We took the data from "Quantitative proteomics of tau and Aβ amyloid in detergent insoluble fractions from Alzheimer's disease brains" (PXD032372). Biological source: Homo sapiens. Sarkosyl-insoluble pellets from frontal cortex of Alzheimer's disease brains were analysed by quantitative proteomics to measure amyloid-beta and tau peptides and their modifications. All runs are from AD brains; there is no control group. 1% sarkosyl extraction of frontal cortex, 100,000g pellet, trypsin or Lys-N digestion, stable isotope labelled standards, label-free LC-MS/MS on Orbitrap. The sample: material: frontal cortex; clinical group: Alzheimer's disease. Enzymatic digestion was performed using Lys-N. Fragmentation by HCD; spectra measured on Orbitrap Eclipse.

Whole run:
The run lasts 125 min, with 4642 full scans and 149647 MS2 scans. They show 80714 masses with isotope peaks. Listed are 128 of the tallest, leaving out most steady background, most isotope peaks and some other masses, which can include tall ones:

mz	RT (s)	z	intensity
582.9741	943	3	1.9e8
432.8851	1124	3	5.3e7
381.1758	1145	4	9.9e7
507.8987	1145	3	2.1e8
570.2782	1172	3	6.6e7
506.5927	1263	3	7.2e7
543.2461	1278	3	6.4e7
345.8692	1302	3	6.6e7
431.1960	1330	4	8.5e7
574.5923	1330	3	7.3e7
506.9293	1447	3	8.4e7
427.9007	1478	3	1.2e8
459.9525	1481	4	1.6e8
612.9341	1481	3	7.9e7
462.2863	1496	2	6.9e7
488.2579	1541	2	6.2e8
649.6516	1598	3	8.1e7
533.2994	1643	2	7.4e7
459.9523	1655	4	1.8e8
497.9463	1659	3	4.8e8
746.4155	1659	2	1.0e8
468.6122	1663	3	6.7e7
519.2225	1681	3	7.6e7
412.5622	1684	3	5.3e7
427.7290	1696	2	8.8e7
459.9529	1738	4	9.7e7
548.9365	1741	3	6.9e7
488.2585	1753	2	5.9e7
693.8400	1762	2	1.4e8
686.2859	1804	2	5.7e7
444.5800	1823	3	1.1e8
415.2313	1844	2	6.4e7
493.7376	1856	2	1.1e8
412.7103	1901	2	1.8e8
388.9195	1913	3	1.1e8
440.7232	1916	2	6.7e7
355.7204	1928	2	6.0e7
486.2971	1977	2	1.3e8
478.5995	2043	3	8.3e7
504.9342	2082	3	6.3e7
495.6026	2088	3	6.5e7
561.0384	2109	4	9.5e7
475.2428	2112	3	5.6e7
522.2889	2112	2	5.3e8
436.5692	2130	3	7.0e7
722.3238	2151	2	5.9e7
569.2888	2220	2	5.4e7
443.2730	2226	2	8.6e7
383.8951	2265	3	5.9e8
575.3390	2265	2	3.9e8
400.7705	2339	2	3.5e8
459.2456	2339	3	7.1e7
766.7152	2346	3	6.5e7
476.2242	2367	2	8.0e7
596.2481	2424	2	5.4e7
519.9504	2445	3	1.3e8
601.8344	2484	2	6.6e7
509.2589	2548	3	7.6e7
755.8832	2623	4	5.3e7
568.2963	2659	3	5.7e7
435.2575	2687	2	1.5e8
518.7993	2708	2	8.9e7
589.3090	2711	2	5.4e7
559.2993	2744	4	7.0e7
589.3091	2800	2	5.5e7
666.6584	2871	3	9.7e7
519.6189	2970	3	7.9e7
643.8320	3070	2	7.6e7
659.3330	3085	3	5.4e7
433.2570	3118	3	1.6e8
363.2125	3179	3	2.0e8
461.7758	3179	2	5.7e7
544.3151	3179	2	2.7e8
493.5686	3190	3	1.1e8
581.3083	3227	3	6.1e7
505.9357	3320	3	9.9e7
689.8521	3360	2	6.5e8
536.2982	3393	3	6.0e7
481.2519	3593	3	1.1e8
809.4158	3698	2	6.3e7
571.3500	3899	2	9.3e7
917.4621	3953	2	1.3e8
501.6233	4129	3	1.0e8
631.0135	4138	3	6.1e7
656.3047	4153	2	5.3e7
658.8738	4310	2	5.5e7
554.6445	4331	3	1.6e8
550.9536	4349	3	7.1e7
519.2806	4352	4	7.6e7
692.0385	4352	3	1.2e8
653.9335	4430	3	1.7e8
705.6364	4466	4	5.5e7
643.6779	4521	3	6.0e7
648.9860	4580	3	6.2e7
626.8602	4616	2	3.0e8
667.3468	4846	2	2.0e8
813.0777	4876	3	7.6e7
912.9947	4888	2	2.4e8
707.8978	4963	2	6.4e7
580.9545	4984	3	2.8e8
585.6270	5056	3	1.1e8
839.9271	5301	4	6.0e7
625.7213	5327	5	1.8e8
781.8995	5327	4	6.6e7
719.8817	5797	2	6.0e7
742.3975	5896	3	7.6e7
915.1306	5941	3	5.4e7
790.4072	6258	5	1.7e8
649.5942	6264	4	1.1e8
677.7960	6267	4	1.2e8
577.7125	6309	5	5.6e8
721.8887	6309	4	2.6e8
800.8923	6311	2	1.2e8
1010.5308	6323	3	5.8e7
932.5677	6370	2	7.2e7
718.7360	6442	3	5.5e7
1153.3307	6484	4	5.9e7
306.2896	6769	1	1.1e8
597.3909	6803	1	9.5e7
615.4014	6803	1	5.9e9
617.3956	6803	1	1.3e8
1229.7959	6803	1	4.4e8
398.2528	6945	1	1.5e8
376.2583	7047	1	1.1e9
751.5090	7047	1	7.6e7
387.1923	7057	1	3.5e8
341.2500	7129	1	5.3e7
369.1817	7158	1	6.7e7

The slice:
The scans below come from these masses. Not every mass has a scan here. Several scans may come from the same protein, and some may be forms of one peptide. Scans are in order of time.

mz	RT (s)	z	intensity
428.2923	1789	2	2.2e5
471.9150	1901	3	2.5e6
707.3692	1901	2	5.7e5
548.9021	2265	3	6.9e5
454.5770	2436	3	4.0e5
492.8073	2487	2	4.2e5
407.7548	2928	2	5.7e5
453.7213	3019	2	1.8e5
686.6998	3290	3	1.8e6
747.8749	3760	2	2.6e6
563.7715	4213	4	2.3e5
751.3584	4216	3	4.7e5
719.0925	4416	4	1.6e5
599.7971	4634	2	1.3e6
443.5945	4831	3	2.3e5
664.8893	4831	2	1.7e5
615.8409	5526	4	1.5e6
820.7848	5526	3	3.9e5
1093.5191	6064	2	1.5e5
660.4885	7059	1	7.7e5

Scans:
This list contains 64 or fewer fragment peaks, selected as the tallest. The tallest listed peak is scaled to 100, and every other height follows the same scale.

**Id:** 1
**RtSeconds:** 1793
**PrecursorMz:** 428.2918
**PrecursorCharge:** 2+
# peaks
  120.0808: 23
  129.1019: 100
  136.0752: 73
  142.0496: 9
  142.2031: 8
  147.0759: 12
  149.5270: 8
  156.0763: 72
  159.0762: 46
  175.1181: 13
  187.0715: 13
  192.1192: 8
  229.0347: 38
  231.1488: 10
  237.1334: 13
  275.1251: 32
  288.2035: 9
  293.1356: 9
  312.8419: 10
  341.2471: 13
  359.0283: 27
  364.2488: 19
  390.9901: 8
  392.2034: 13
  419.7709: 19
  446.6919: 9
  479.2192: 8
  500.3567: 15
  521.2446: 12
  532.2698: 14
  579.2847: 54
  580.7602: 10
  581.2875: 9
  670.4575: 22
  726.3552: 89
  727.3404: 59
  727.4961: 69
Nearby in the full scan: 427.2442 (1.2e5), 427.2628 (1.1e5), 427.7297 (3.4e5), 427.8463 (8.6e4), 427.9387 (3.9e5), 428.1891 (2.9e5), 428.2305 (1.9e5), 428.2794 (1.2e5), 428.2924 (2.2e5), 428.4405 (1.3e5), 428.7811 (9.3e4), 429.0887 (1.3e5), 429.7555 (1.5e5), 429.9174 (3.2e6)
Likeliest peptide: KGAVRILV, weak / KGAVVILR, very weak
More than one peptide fits the precursor and some of the fragments.
Peaks accounted for, taking the likeliest candidate: 727.4961 [y7], 670.4575 [y6], 419.7709 [prec-NH3²⁺], 364.2488 [y7²⁺], 500.3567 [y4]

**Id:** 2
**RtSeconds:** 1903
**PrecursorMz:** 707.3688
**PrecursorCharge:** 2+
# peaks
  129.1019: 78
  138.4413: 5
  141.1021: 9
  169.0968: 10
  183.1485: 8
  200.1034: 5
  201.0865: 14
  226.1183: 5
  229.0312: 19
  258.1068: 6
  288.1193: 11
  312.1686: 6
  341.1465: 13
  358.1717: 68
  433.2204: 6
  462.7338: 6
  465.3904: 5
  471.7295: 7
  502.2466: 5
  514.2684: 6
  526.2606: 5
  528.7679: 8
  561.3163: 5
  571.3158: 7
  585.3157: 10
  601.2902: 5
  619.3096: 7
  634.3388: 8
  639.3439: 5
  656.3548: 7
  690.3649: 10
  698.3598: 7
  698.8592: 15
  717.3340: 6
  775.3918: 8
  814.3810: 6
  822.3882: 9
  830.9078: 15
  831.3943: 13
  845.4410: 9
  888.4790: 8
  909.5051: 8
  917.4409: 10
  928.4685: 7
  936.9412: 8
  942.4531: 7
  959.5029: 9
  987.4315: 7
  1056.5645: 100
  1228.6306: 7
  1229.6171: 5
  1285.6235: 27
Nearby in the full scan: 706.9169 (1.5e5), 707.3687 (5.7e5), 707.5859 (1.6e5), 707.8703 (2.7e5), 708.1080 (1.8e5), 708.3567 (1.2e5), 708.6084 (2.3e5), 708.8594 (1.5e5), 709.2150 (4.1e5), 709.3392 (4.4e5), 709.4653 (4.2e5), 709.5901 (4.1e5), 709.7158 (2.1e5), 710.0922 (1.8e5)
Likeliest peptide: KGGDPALIRETQE, very strong
Protein: Serine--tRNA ligase, cytoplasmic (SARS1, P49591)
Peaks accounted for: 1056.5645 [y9], 358.1717 [b4], 1285.6235 [y12], 698.8592 [prec-NH3²⁺], 341.1465 [b4-NH3], 169.0968 [b2-NH3], 959.5029 [y8], 775.3918 [y6], 888.4790 [y7], 1228.6306 [y11], 698.3598 [prec-H2O²⁺], 258.1068 [y2-H2O], 639.3439 [b7], 226.1183 [b3-NH3], 526.2606 [b6]

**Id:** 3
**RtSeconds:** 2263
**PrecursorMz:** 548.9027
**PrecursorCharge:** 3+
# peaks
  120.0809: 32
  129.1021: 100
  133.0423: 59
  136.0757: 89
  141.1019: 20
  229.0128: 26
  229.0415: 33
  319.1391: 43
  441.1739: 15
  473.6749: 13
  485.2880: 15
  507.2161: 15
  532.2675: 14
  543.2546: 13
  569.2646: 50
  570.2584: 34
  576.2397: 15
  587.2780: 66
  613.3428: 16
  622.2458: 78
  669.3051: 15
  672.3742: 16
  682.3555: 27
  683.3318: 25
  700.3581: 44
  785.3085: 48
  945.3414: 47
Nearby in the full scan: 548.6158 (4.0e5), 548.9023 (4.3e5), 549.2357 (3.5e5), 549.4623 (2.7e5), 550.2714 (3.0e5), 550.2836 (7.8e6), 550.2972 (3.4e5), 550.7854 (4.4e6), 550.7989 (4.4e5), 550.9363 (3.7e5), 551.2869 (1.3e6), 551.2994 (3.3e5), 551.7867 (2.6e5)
Likeliest peptide: KNADGTIC[+57.0215]YDSTHY, strong
Protein: Aldo-keto reductase family 1 member A1 (AKR1A1, P14550)
Peaks accounted for: 136.0757 [immonium Y], 622.2458 [y5], 587.2780 [b6], 133.0423 [immonium C(cam)], 569.2646 [b6-H2O], 785.3085 [y6], 945.3414 [y7], 700.3581 [b7], 319.1391 [y2], 682.3555 [b7-H2O], 683.3318 [b7-NH3], 507.2161 [y4], 441.1739 [internal DSTH]

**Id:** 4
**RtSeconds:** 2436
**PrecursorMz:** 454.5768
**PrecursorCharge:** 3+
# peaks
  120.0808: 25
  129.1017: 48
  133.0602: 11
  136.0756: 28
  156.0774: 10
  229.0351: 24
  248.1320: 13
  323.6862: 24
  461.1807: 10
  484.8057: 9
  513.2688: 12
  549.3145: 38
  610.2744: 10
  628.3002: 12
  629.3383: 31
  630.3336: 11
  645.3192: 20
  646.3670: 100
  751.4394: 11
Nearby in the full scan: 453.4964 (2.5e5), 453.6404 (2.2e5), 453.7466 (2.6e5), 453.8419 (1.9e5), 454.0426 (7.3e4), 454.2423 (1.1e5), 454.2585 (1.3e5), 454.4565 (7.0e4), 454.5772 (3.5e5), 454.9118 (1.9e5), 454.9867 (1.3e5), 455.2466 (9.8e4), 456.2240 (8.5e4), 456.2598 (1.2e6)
Likeliest peptide: KEATTNAPFRLN, strong
Protein: Leukocyte elastase inhibitor (SERPINB1, P30740)
Peaks accounted for: 646.3670 [y5], 549.3145 [y4], 629.3383 [y5-NH3], 120.0808 [immonium F], 323.6862 [y5²⁺], 645.3192 [b6], 513.2688 [b5-H2O], 133.0602 [y1]

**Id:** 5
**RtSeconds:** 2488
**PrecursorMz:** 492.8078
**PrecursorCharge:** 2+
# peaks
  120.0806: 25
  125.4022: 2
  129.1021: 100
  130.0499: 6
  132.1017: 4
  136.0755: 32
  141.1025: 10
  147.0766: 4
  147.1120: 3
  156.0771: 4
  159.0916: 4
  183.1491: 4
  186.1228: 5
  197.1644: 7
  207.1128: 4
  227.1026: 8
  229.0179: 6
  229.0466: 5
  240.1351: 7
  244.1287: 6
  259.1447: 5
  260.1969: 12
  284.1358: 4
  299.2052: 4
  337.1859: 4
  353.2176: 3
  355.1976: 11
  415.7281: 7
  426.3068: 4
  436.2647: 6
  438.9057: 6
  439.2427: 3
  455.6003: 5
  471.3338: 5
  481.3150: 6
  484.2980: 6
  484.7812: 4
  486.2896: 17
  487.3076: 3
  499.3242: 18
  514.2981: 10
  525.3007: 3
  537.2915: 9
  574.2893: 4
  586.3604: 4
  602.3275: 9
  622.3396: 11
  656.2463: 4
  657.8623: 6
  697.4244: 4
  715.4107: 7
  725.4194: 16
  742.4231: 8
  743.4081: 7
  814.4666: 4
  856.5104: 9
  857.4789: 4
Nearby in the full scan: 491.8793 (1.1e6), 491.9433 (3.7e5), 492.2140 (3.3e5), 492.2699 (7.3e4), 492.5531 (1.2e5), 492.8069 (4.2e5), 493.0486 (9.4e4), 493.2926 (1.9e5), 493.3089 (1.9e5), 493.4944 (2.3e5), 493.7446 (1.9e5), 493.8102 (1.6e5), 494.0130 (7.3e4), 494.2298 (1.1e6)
Likeliest peptide: KGITVPEKL, very strong
Protein: Serine--tRNA ligase, cytoplasmic (SARS1, P49591)
Peaks accounted for: 499.3242 [b5], 486.2896 [y4], 725.4194 [b7], 260.1969 [y2], 856.5104 [y8], 481.3150 [b5-H2O], 484.2980 [prec-NH3²⁺], 186.1228 [b2], 132.1017 [y1], 299.2052 [b3], 697.4244 [a7]

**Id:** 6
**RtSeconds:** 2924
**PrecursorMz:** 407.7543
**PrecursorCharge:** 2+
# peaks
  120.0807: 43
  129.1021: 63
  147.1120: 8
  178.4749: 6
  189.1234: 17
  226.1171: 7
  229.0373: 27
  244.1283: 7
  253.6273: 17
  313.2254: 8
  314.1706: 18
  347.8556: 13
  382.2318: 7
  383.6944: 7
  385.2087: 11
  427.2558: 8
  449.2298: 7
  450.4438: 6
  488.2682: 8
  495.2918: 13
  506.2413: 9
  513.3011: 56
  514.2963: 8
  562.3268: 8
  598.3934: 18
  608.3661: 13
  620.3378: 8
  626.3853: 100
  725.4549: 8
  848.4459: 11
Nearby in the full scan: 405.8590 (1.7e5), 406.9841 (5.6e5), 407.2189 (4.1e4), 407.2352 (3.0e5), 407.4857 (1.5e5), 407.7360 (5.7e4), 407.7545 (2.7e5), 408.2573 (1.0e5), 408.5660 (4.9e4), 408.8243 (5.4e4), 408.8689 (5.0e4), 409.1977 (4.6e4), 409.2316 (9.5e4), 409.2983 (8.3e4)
Likeliest peptide: KALEALVA, strong
Protein: Aldo-keto reductase family 1 member A1 (AKR1A1, P14550)
Peaks accounted for: 626.3853 [b6], 513.3011 [b5], 598.3934 [a6], 314.1706 [internal ALE], 189.1234 [y2], 495.2918 [b5-H2O], 385.2087 [internal ALEA], 313.2254 [b3], 427.2558 [internal LEAL], 725.4549 [b7]

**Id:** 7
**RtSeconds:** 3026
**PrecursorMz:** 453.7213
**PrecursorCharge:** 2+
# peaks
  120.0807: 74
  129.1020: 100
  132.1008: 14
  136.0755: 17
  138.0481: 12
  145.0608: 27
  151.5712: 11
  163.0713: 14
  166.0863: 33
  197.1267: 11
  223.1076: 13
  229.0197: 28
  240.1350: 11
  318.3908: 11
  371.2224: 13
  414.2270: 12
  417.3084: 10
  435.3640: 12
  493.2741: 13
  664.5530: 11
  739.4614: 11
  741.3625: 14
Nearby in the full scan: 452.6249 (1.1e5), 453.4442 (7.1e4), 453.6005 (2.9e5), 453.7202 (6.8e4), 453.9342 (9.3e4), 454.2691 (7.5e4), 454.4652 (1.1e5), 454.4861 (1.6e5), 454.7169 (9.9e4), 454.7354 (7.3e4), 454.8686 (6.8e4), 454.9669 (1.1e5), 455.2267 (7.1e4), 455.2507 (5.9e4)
Likeliest peptide: no peptide assigned

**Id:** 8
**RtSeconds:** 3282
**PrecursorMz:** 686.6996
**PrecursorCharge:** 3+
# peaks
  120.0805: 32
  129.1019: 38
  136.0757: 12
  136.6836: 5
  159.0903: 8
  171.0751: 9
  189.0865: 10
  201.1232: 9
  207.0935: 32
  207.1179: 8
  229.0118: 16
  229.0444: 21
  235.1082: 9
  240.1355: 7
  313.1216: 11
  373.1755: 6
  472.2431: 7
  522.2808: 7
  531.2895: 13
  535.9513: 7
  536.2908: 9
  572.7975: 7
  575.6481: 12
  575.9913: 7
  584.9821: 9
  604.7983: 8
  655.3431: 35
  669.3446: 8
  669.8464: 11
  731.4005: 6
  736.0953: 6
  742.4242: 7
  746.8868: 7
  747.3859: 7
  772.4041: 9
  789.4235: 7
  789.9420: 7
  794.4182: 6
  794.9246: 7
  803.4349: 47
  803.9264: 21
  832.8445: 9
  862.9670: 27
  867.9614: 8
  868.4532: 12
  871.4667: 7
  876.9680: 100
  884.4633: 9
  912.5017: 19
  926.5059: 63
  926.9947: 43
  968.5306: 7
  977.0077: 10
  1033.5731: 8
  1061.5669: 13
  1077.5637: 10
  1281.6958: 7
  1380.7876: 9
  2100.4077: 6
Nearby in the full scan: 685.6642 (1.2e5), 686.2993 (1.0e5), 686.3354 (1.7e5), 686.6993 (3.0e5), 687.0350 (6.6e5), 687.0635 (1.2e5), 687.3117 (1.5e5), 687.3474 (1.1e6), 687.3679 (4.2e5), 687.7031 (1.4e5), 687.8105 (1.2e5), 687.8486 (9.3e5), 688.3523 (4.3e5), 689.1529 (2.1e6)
Likeliest peptide: KEDVGPGKAVPREELFVTS, strong
Protein: Aldo-keto reductase family 1 member A1 (AKR1A1, P14550)
Peaks accounted for: 876.9680 [b16²⁺], 926.5059 [b17²⁺], 803.4349 [b15²⁺], 120.0805 [immonium F], 207.0935 [y2], 1061.5669 [b11-NH3], 531.2895 [b11-NH3²⁺], 868.4532 [b16-NH3²⁺], 189.0865 [y2-H2O], 1077.5637 [y9], 977.0077 [b18²⁺], 201.1232 [internal VT], 772.4041 [internal PREELF], 867.9614 [b16-H2O²⁺], 240.1355 [b2-H2O], 747.3859 [b14²⁺ iso1], 794.9246 [b15-NH3²⁺], 968.5306 [b18-NH3²⁺], 472.2431 [b4], 746.8868 [b14²⁺], 794.4182 [b8-NH3], 373.1755 [b3]

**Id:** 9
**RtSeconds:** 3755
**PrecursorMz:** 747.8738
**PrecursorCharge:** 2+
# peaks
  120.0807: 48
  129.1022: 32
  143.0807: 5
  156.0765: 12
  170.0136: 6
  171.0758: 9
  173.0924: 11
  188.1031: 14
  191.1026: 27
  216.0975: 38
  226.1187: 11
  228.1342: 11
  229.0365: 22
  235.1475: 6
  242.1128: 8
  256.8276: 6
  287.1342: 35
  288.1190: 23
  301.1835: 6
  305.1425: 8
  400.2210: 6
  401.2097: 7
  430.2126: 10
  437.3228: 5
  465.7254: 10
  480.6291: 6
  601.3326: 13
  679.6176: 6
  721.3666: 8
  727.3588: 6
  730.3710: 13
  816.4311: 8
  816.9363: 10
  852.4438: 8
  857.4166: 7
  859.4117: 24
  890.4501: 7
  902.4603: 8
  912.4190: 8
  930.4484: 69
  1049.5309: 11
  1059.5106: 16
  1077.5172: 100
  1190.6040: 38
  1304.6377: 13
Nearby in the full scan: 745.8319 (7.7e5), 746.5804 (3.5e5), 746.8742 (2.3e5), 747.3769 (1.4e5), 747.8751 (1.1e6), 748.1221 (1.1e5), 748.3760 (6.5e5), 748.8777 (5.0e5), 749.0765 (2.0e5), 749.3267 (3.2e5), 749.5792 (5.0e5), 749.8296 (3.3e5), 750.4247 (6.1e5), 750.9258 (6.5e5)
Likeliest peptide: KTASNVEEAFINTA, very strong
Protein: Ras-related protein Rab-2A (RAB2A, P61019)
Peaks accounted for: 1077.5172 [b10], 930.4484 [b9], 120.0807 [immonium F], 216.0975 [internal NT], 1190.6040 [b11], 287.1342 [y3-H2O], 191.1026 [y2], 859.4117 [b8], 288.1190 [y3-NH3], 1059.5106 [b10-H2O], 188.1031 [internal NT-CO], 1304.6377 [b12], 601.3326 [b6], 730.3710 [b7], 228.1342 [internal IN], 173.0924 [y2-H2O], 430.2126 [b8²⁺], 465.7254 [b9²⁺], 902.4603 [a9], 305.1425 [y3], 401.2097 [y4-NH3], 301.1835 [b3], 400.2210 [y4-H2O]

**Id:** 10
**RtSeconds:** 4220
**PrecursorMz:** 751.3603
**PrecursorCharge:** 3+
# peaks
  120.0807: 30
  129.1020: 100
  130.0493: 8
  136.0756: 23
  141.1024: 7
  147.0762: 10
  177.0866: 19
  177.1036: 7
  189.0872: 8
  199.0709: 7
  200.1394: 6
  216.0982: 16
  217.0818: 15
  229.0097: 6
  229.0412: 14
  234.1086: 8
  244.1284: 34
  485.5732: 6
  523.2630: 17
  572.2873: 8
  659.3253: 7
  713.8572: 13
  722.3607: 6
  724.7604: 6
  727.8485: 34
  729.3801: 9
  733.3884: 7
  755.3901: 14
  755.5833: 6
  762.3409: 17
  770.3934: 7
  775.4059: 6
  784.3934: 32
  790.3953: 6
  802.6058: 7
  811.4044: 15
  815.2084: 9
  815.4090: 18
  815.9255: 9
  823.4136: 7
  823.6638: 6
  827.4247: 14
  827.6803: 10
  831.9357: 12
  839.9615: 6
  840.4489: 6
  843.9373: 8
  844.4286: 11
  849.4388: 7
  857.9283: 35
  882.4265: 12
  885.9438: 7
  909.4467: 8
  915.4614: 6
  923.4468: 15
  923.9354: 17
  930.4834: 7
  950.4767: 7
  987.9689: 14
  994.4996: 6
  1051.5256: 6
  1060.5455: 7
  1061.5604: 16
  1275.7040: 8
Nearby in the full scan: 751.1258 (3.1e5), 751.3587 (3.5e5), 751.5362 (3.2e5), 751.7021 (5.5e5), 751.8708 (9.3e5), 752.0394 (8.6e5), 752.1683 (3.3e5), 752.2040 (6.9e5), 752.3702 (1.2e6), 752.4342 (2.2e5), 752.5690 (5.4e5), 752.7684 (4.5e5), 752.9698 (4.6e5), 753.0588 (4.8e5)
Likeliest peptide: KEEGEAFAREHGLIFMETSA, strong
Protein: Ras-related protein Rab-2A (RAB2A, P61019)
Peaks accounted for: 857.9283 [b15²⁺], 727.8485 [b13²⁺], 784.3934 [b14²⁺], 120.0807 [immonium F], 177.0866 [y2], 923.4468 [b16²⁺], 987.9689 [b17²⁺]

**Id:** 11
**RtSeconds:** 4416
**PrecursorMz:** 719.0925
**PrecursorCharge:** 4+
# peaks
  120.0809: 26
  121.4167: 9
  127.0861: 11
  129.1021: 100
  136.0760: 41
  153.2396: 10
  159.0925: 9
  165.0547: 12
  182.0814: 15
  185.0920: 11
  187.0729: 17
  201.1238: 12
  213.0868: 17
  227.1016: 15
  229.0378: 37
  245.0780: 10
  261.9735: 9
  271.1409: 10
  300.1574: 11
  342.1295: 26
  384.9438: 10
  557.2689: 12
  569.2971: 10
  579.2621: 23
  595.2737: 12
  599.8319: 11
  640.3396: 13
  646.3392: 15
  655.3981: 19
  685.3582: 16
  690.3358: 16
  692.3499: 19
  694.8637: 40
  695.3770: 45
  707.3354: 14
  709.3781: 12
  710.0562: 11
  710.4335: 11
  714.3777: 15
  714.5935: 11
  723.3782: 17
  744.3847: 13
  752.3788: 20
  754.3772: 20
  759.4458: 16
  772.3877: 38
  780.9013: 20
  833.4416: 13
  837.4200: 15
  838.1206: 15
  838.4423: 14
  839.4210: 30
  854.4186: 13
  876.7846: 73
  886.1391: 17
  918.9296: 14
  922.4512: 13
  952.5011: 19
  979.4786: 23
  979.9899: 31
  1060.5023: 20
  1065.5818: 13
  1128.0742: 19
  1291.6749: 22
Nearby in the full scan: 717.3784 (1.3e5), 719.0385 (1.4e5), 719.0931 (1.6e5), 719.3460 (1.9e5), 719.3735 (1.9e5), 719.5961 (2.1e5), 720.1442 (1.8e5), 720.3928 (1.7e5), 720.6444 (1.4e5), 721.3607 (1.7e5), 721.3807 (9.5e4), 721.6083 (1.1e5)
Likeliest peptide: KIGEEQSPEDAEDGPPELLFIHGGHTA, strong
Protein: Histone-binding protein RBBP4 (RBBP4, Q09028)
Peaks accounted for: 694.8637 [y13²⁺], 772.3877 [b7], 839.4210 [y8], 120.0809 [immonium F], 342.1295 [internal PED], 579.2621 [y6], 1291.6749 [y12], 780.9013 [y15²⁺], 754.3772 [b7-H2O], 692.3499 [y7], 952.5011 [y9], 723.3782 [y14²⁺], 685.3582 [b6], 714.3777 [y14-H2O²⁺], 646.3392 [y12²⁺], 1065.5818 [y10], 744.3847 [a7], 714.5935 [prec-H2O⁴⁺], 300.1574 [internal IGE]

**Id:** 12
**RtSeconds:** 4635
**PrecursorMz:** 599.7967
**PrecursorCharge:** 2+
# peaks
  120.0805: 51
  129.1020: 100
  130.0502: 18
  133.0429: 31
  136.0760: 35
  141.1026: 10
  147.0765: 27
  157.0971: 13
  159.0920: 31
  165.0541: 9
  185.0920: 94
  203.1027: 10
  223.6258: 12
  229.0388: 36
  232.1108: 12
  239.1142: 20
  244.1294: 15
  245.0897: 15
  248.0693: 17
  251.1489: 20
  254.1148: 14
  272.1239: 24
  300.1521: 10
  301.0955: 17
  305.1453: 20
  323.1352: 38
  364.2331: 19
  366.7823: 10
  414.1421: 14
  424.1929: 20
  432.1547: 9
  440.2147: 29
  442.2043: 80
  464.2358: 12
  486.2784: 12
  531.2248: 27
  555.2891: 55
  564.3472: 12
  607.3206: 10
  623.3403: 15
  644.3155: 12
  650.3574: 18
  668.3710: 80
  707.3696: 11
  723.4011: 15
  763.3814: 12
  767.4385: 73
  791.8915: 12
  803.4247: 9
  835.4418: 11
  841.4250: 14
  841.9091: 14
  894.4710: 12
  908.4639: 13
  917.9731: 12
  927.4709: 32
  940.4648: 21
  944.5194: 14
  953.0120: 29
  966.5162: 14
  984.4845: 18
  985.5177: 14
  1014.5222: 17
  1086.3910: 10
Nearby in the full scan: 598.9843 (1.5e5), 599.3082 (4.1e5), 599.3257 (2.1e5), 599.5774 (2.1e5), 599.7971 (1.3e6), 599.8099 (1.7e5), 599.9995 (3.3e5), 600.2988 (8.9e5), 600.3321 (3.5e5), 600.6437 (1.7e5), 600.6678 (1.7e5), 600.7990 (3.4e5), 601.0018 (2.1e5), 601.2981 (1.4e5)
Likeliest peptide: [+42.0106]-AASC[+57.0215]VLLHTGQ, very strong
Protein: Aldo-keto reductase family 1 member A1 (AKR1A1, P14550)
Peaks accounted for: 185.0920 [b2], 442.2043 [y4], 668.3710 [y6], 767.4385 [y7], 555.2891 [y5], 927.4709 [y8], 133.0429 [immonium C(cam)], 531.2248 [b5], 147.0765 [y1], 272.1239 [b3], 251.1489 [internal LH], 239.1142 [internal HT], 305.1453 [y3], 424.1929 [y4-H2O], 364.2331 [internal LLH], 650.3574 [y6-H2O], 130.0502 [y1-NH3], 248.0693 [internal SC[+57.0215]], 244.1294 [a3], 254.1148 [b3-H2O], 414.1421 [b4-H2O], 157.0971 [a2], 464.2358 [y8²⁺], 432.1547 [b4]

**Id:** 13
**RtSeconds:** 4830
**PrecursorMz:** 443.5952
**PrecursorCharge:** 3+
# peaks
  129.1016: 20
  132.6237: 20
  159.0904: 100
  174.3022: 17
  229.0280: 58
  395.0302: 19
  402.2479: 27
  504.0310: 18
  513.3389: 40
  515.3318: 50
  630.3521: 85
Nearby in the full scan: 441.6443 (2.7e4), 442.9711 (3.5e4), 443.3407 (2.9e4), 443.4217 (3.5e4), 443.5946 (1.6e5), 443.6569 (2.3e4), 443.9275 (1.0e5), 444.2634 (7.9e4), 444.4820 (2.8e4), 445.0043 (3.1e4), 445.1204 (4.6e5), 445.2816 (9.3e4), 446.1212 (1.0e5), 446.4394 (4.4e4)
Likeliest peptide: KTVALWDLRNL, strong
Protein: Histone-binding protein RBBP4 (RBBP4, Q09028) (or a close relative)
Peaks accounted for: 159.0904 [immonium W], 630.3521 [y5], 515.3318 [y4], 513.3389 [b5], 402.2479 [y3]

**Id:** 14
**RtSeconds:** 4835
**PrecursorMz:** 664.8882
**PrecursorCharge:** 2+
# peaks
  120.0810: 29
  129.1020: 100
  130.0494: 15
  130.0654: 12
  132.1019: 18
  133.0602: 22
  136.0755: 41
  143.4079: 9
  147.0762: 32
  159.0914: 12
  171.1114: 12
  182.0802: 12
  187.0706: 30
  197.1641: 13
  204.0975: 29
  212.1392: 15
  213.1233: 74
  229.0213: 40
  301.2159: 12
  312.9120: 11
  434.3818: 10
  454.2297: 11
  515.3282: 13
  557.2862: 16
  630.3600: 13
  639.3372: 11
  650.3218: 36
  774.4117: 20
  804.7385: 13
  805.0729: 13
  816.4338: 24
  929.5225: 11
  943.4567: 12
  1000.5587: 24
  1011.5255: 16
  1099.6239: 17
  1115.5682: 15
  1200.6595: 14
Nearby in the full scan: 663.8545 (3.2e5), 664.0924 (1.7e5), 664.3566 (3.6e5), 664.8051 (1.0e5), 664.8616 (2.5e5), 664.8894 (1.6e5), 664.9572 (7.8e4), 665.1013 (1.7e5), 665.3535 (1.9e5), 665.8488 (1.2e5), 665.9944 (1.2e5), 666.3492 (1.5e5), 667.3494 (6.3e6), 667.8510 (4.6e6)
Likeliest peptide: KTVALWDLRNL, very strong
Protein: Histone-binding protein RBBP4 (RBBP4, Q09028) (or a close relative)
Peaks accounted for: 213.1233 [b2-NH3], 1000.5587 [y8], 816.4338 [y6], 132.1019 [y1], 1099.6239 [y9], 212.1392 [b2-H2O], 1200.6595 [y10], 515.3282 [y4], 630.3600 [y5], 159.0914 [immonium W], 929.5225 [y7]

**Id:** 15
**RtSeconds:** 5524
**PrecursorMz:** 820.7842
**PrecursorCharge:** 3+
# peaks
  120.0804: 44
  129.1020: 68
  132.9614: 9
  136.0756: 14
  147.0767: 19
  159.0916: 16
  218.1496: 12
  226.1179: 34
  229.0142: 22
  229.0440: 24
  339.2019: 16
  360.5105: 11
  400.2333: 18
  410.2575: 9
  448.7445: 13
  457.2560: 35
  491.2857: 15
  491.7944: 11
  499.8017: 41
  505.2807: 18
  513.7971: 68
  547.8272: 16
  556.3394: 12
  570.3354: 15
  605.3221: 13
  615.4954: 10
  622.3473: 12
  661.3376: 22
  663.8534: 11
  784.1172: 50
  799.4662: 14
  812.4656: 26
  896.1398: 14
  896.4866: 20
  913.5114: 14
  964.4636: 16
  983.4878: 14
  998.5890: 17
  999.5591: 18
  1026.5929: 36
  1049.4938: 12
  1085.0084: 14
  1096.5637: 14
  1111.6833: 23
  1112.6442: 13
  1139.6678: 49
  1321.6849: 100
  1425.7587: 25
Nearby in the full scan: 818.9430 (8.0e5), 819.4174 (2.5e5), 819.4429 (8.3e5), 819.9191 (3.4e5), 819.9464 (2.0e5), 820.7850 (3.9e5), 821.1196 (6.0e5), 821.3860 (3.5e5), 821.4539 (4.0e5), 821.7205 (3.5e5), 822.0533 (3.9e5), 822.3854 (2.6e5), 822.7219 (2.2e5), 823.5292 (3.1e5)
Likeliest peptide: KRLAAC[+57.0215]VNLIPQITSIYEWKG, strong
Protein: Protein CutA (CUTA, O60888)
Peaks accounted for: 1321.6849 [y11], 513.7971 [b9²⁺], 1139.6678 [b10], 1026.5929 [b9], 457.2560 [b8²⁺], 226.1179 [internal PQ], 1111.6833 [a10], 661.3376 [y11²⁺], 896.4866 [b8-NH3], 400.2333 [b7²⁺], 505.2807 [b9-NH3²⁺], 998.5890 [a9], 159.0916 [immonium W], 339.2019 [internal IPQ], 570.3354 [b10²⁺], 136.0756 [immonium Y], 913.5114 [b8], 983.4878 [y8], 799.4662 [b7], 1096.5637 [y9], 448.7445 [b8-NH3²⁺]

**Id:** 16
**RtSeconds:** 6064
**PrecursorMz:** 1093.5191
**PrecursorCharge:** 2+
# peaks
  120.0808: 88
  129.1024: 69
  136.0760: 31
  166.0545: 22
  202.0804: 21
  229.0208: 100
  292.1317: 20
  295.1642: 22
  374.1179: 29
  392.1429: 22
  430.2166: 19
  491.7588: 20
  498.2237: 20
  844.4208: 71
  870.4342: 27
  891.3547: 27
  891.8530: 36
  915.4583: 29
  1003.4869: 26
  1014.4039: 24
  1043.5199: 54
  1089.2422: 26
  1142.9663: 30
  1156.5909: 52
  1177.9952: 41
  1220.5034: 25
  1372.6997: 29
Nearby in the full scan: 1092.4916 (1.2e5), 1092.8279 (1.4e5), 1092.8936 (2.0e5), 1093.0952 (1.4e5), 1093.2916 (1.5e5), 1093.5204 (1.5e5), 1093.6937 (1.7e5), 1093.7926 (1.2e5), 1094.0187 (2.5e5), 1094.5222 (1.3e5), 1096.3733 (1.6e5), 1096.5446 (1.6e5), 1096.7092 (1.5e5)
Likeliest peptide: KEVMQEVAQLSQFDEELY, strong
Protein: Serine--tRNA ligase, cytoplasmic (SARS1, P49591)
Peaks accounted for: 120.0808 [immonium F], 844.4208 [b7], 1043.5199 [b9], 1156.5909 [b10], 136.0760 [immonium Y], 915.4583 [b8], 374.1179 [internal DEE], 295.1642 [y2], 392.1429 [internal FDE]

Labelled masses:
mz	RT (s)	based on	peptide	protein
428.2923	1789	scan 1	KGAVRILV (only a guess)	-
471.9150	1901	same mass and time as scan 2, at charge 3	KGGDPALIRETQE	SARS1
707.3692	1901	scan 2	KGGDPALIRETQE	SARS1
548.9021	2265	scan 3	KNADGTIC[+57.0215]YDSTHY	AKR1A1
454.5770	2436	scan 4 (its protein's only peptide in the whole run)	KEATTNAPFRLN	SERPINB1 (rests on one peptide)
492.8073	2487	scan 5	KGITVPEKL	SARS1
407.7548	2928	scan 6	KALEALVA	AKR1A1
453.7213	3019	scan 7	not assigned	-
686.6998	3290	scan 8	KEDVGPGKAVPREELFVTS	AKR1A1
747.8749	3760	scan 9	KTASNVEEAFINTA	RAB2A
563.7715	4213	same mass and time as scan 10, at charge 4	KEEGEAFAREHGLIFMETSA	RAB2A
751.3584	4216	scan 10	KEEGEAFAREHGLIFMETSA	RAB2A
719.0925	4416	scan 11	KIGEEQSPEDAEDGPPELLFIHGGHTA	RBBP4
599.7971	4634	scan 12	[+42.0106]-AASC[+57.0215]VLLHTGQ	AKR1A1
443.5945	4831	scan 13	KTVALWDLRNL	RBBP4 (or a close relative)
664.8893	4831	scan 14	KTVALWDLRNL	RBBP4 (or a close relative)
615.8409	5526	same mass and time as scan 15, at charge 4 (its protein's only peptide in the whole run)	KRLAAC[+57.0215]VNLIPQITSIYEWKG	CUTA (rests on one peptide)
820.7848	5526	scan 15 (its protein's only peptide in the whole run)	KRLAAC[+57.0215]VNLIPQITSIYEWKG	CUTA (rests on one peptide)
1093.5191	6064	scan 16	KEVMQEVAQLSQFDEELY	SARS1
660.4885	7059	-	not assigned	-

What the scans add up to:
- Scans 2, 5 and 16: 3 peptides of Serine--tRNA ligase, cytoplasmic (SARS1, P49591). These scans cover residues 12-24, 231-248 and 448-456 of its 514 residues.
- Scans 3, 6, 8 and 12: 4 peptides of Aldo-keto reductase family 1 member A1 (AKR1A1, P14550). These scans cover residues 2-12, 61-79, 127-140 and 145-152 of its 325 residues.
- Scans 9 and 10: 2 peptides of Ras-related protein Rab-2A (RAB2A, P61019). These scans cover residues 131-164 of its 212 residues.
- Scans 11, 13 and 14: 2 peptides of Histone-binding protein RBBP4 (RBBP4, Q09028). These scans cover residues 296-306 and 349-375 of its 425 residues. 1 of the peptides could also come from a close relative.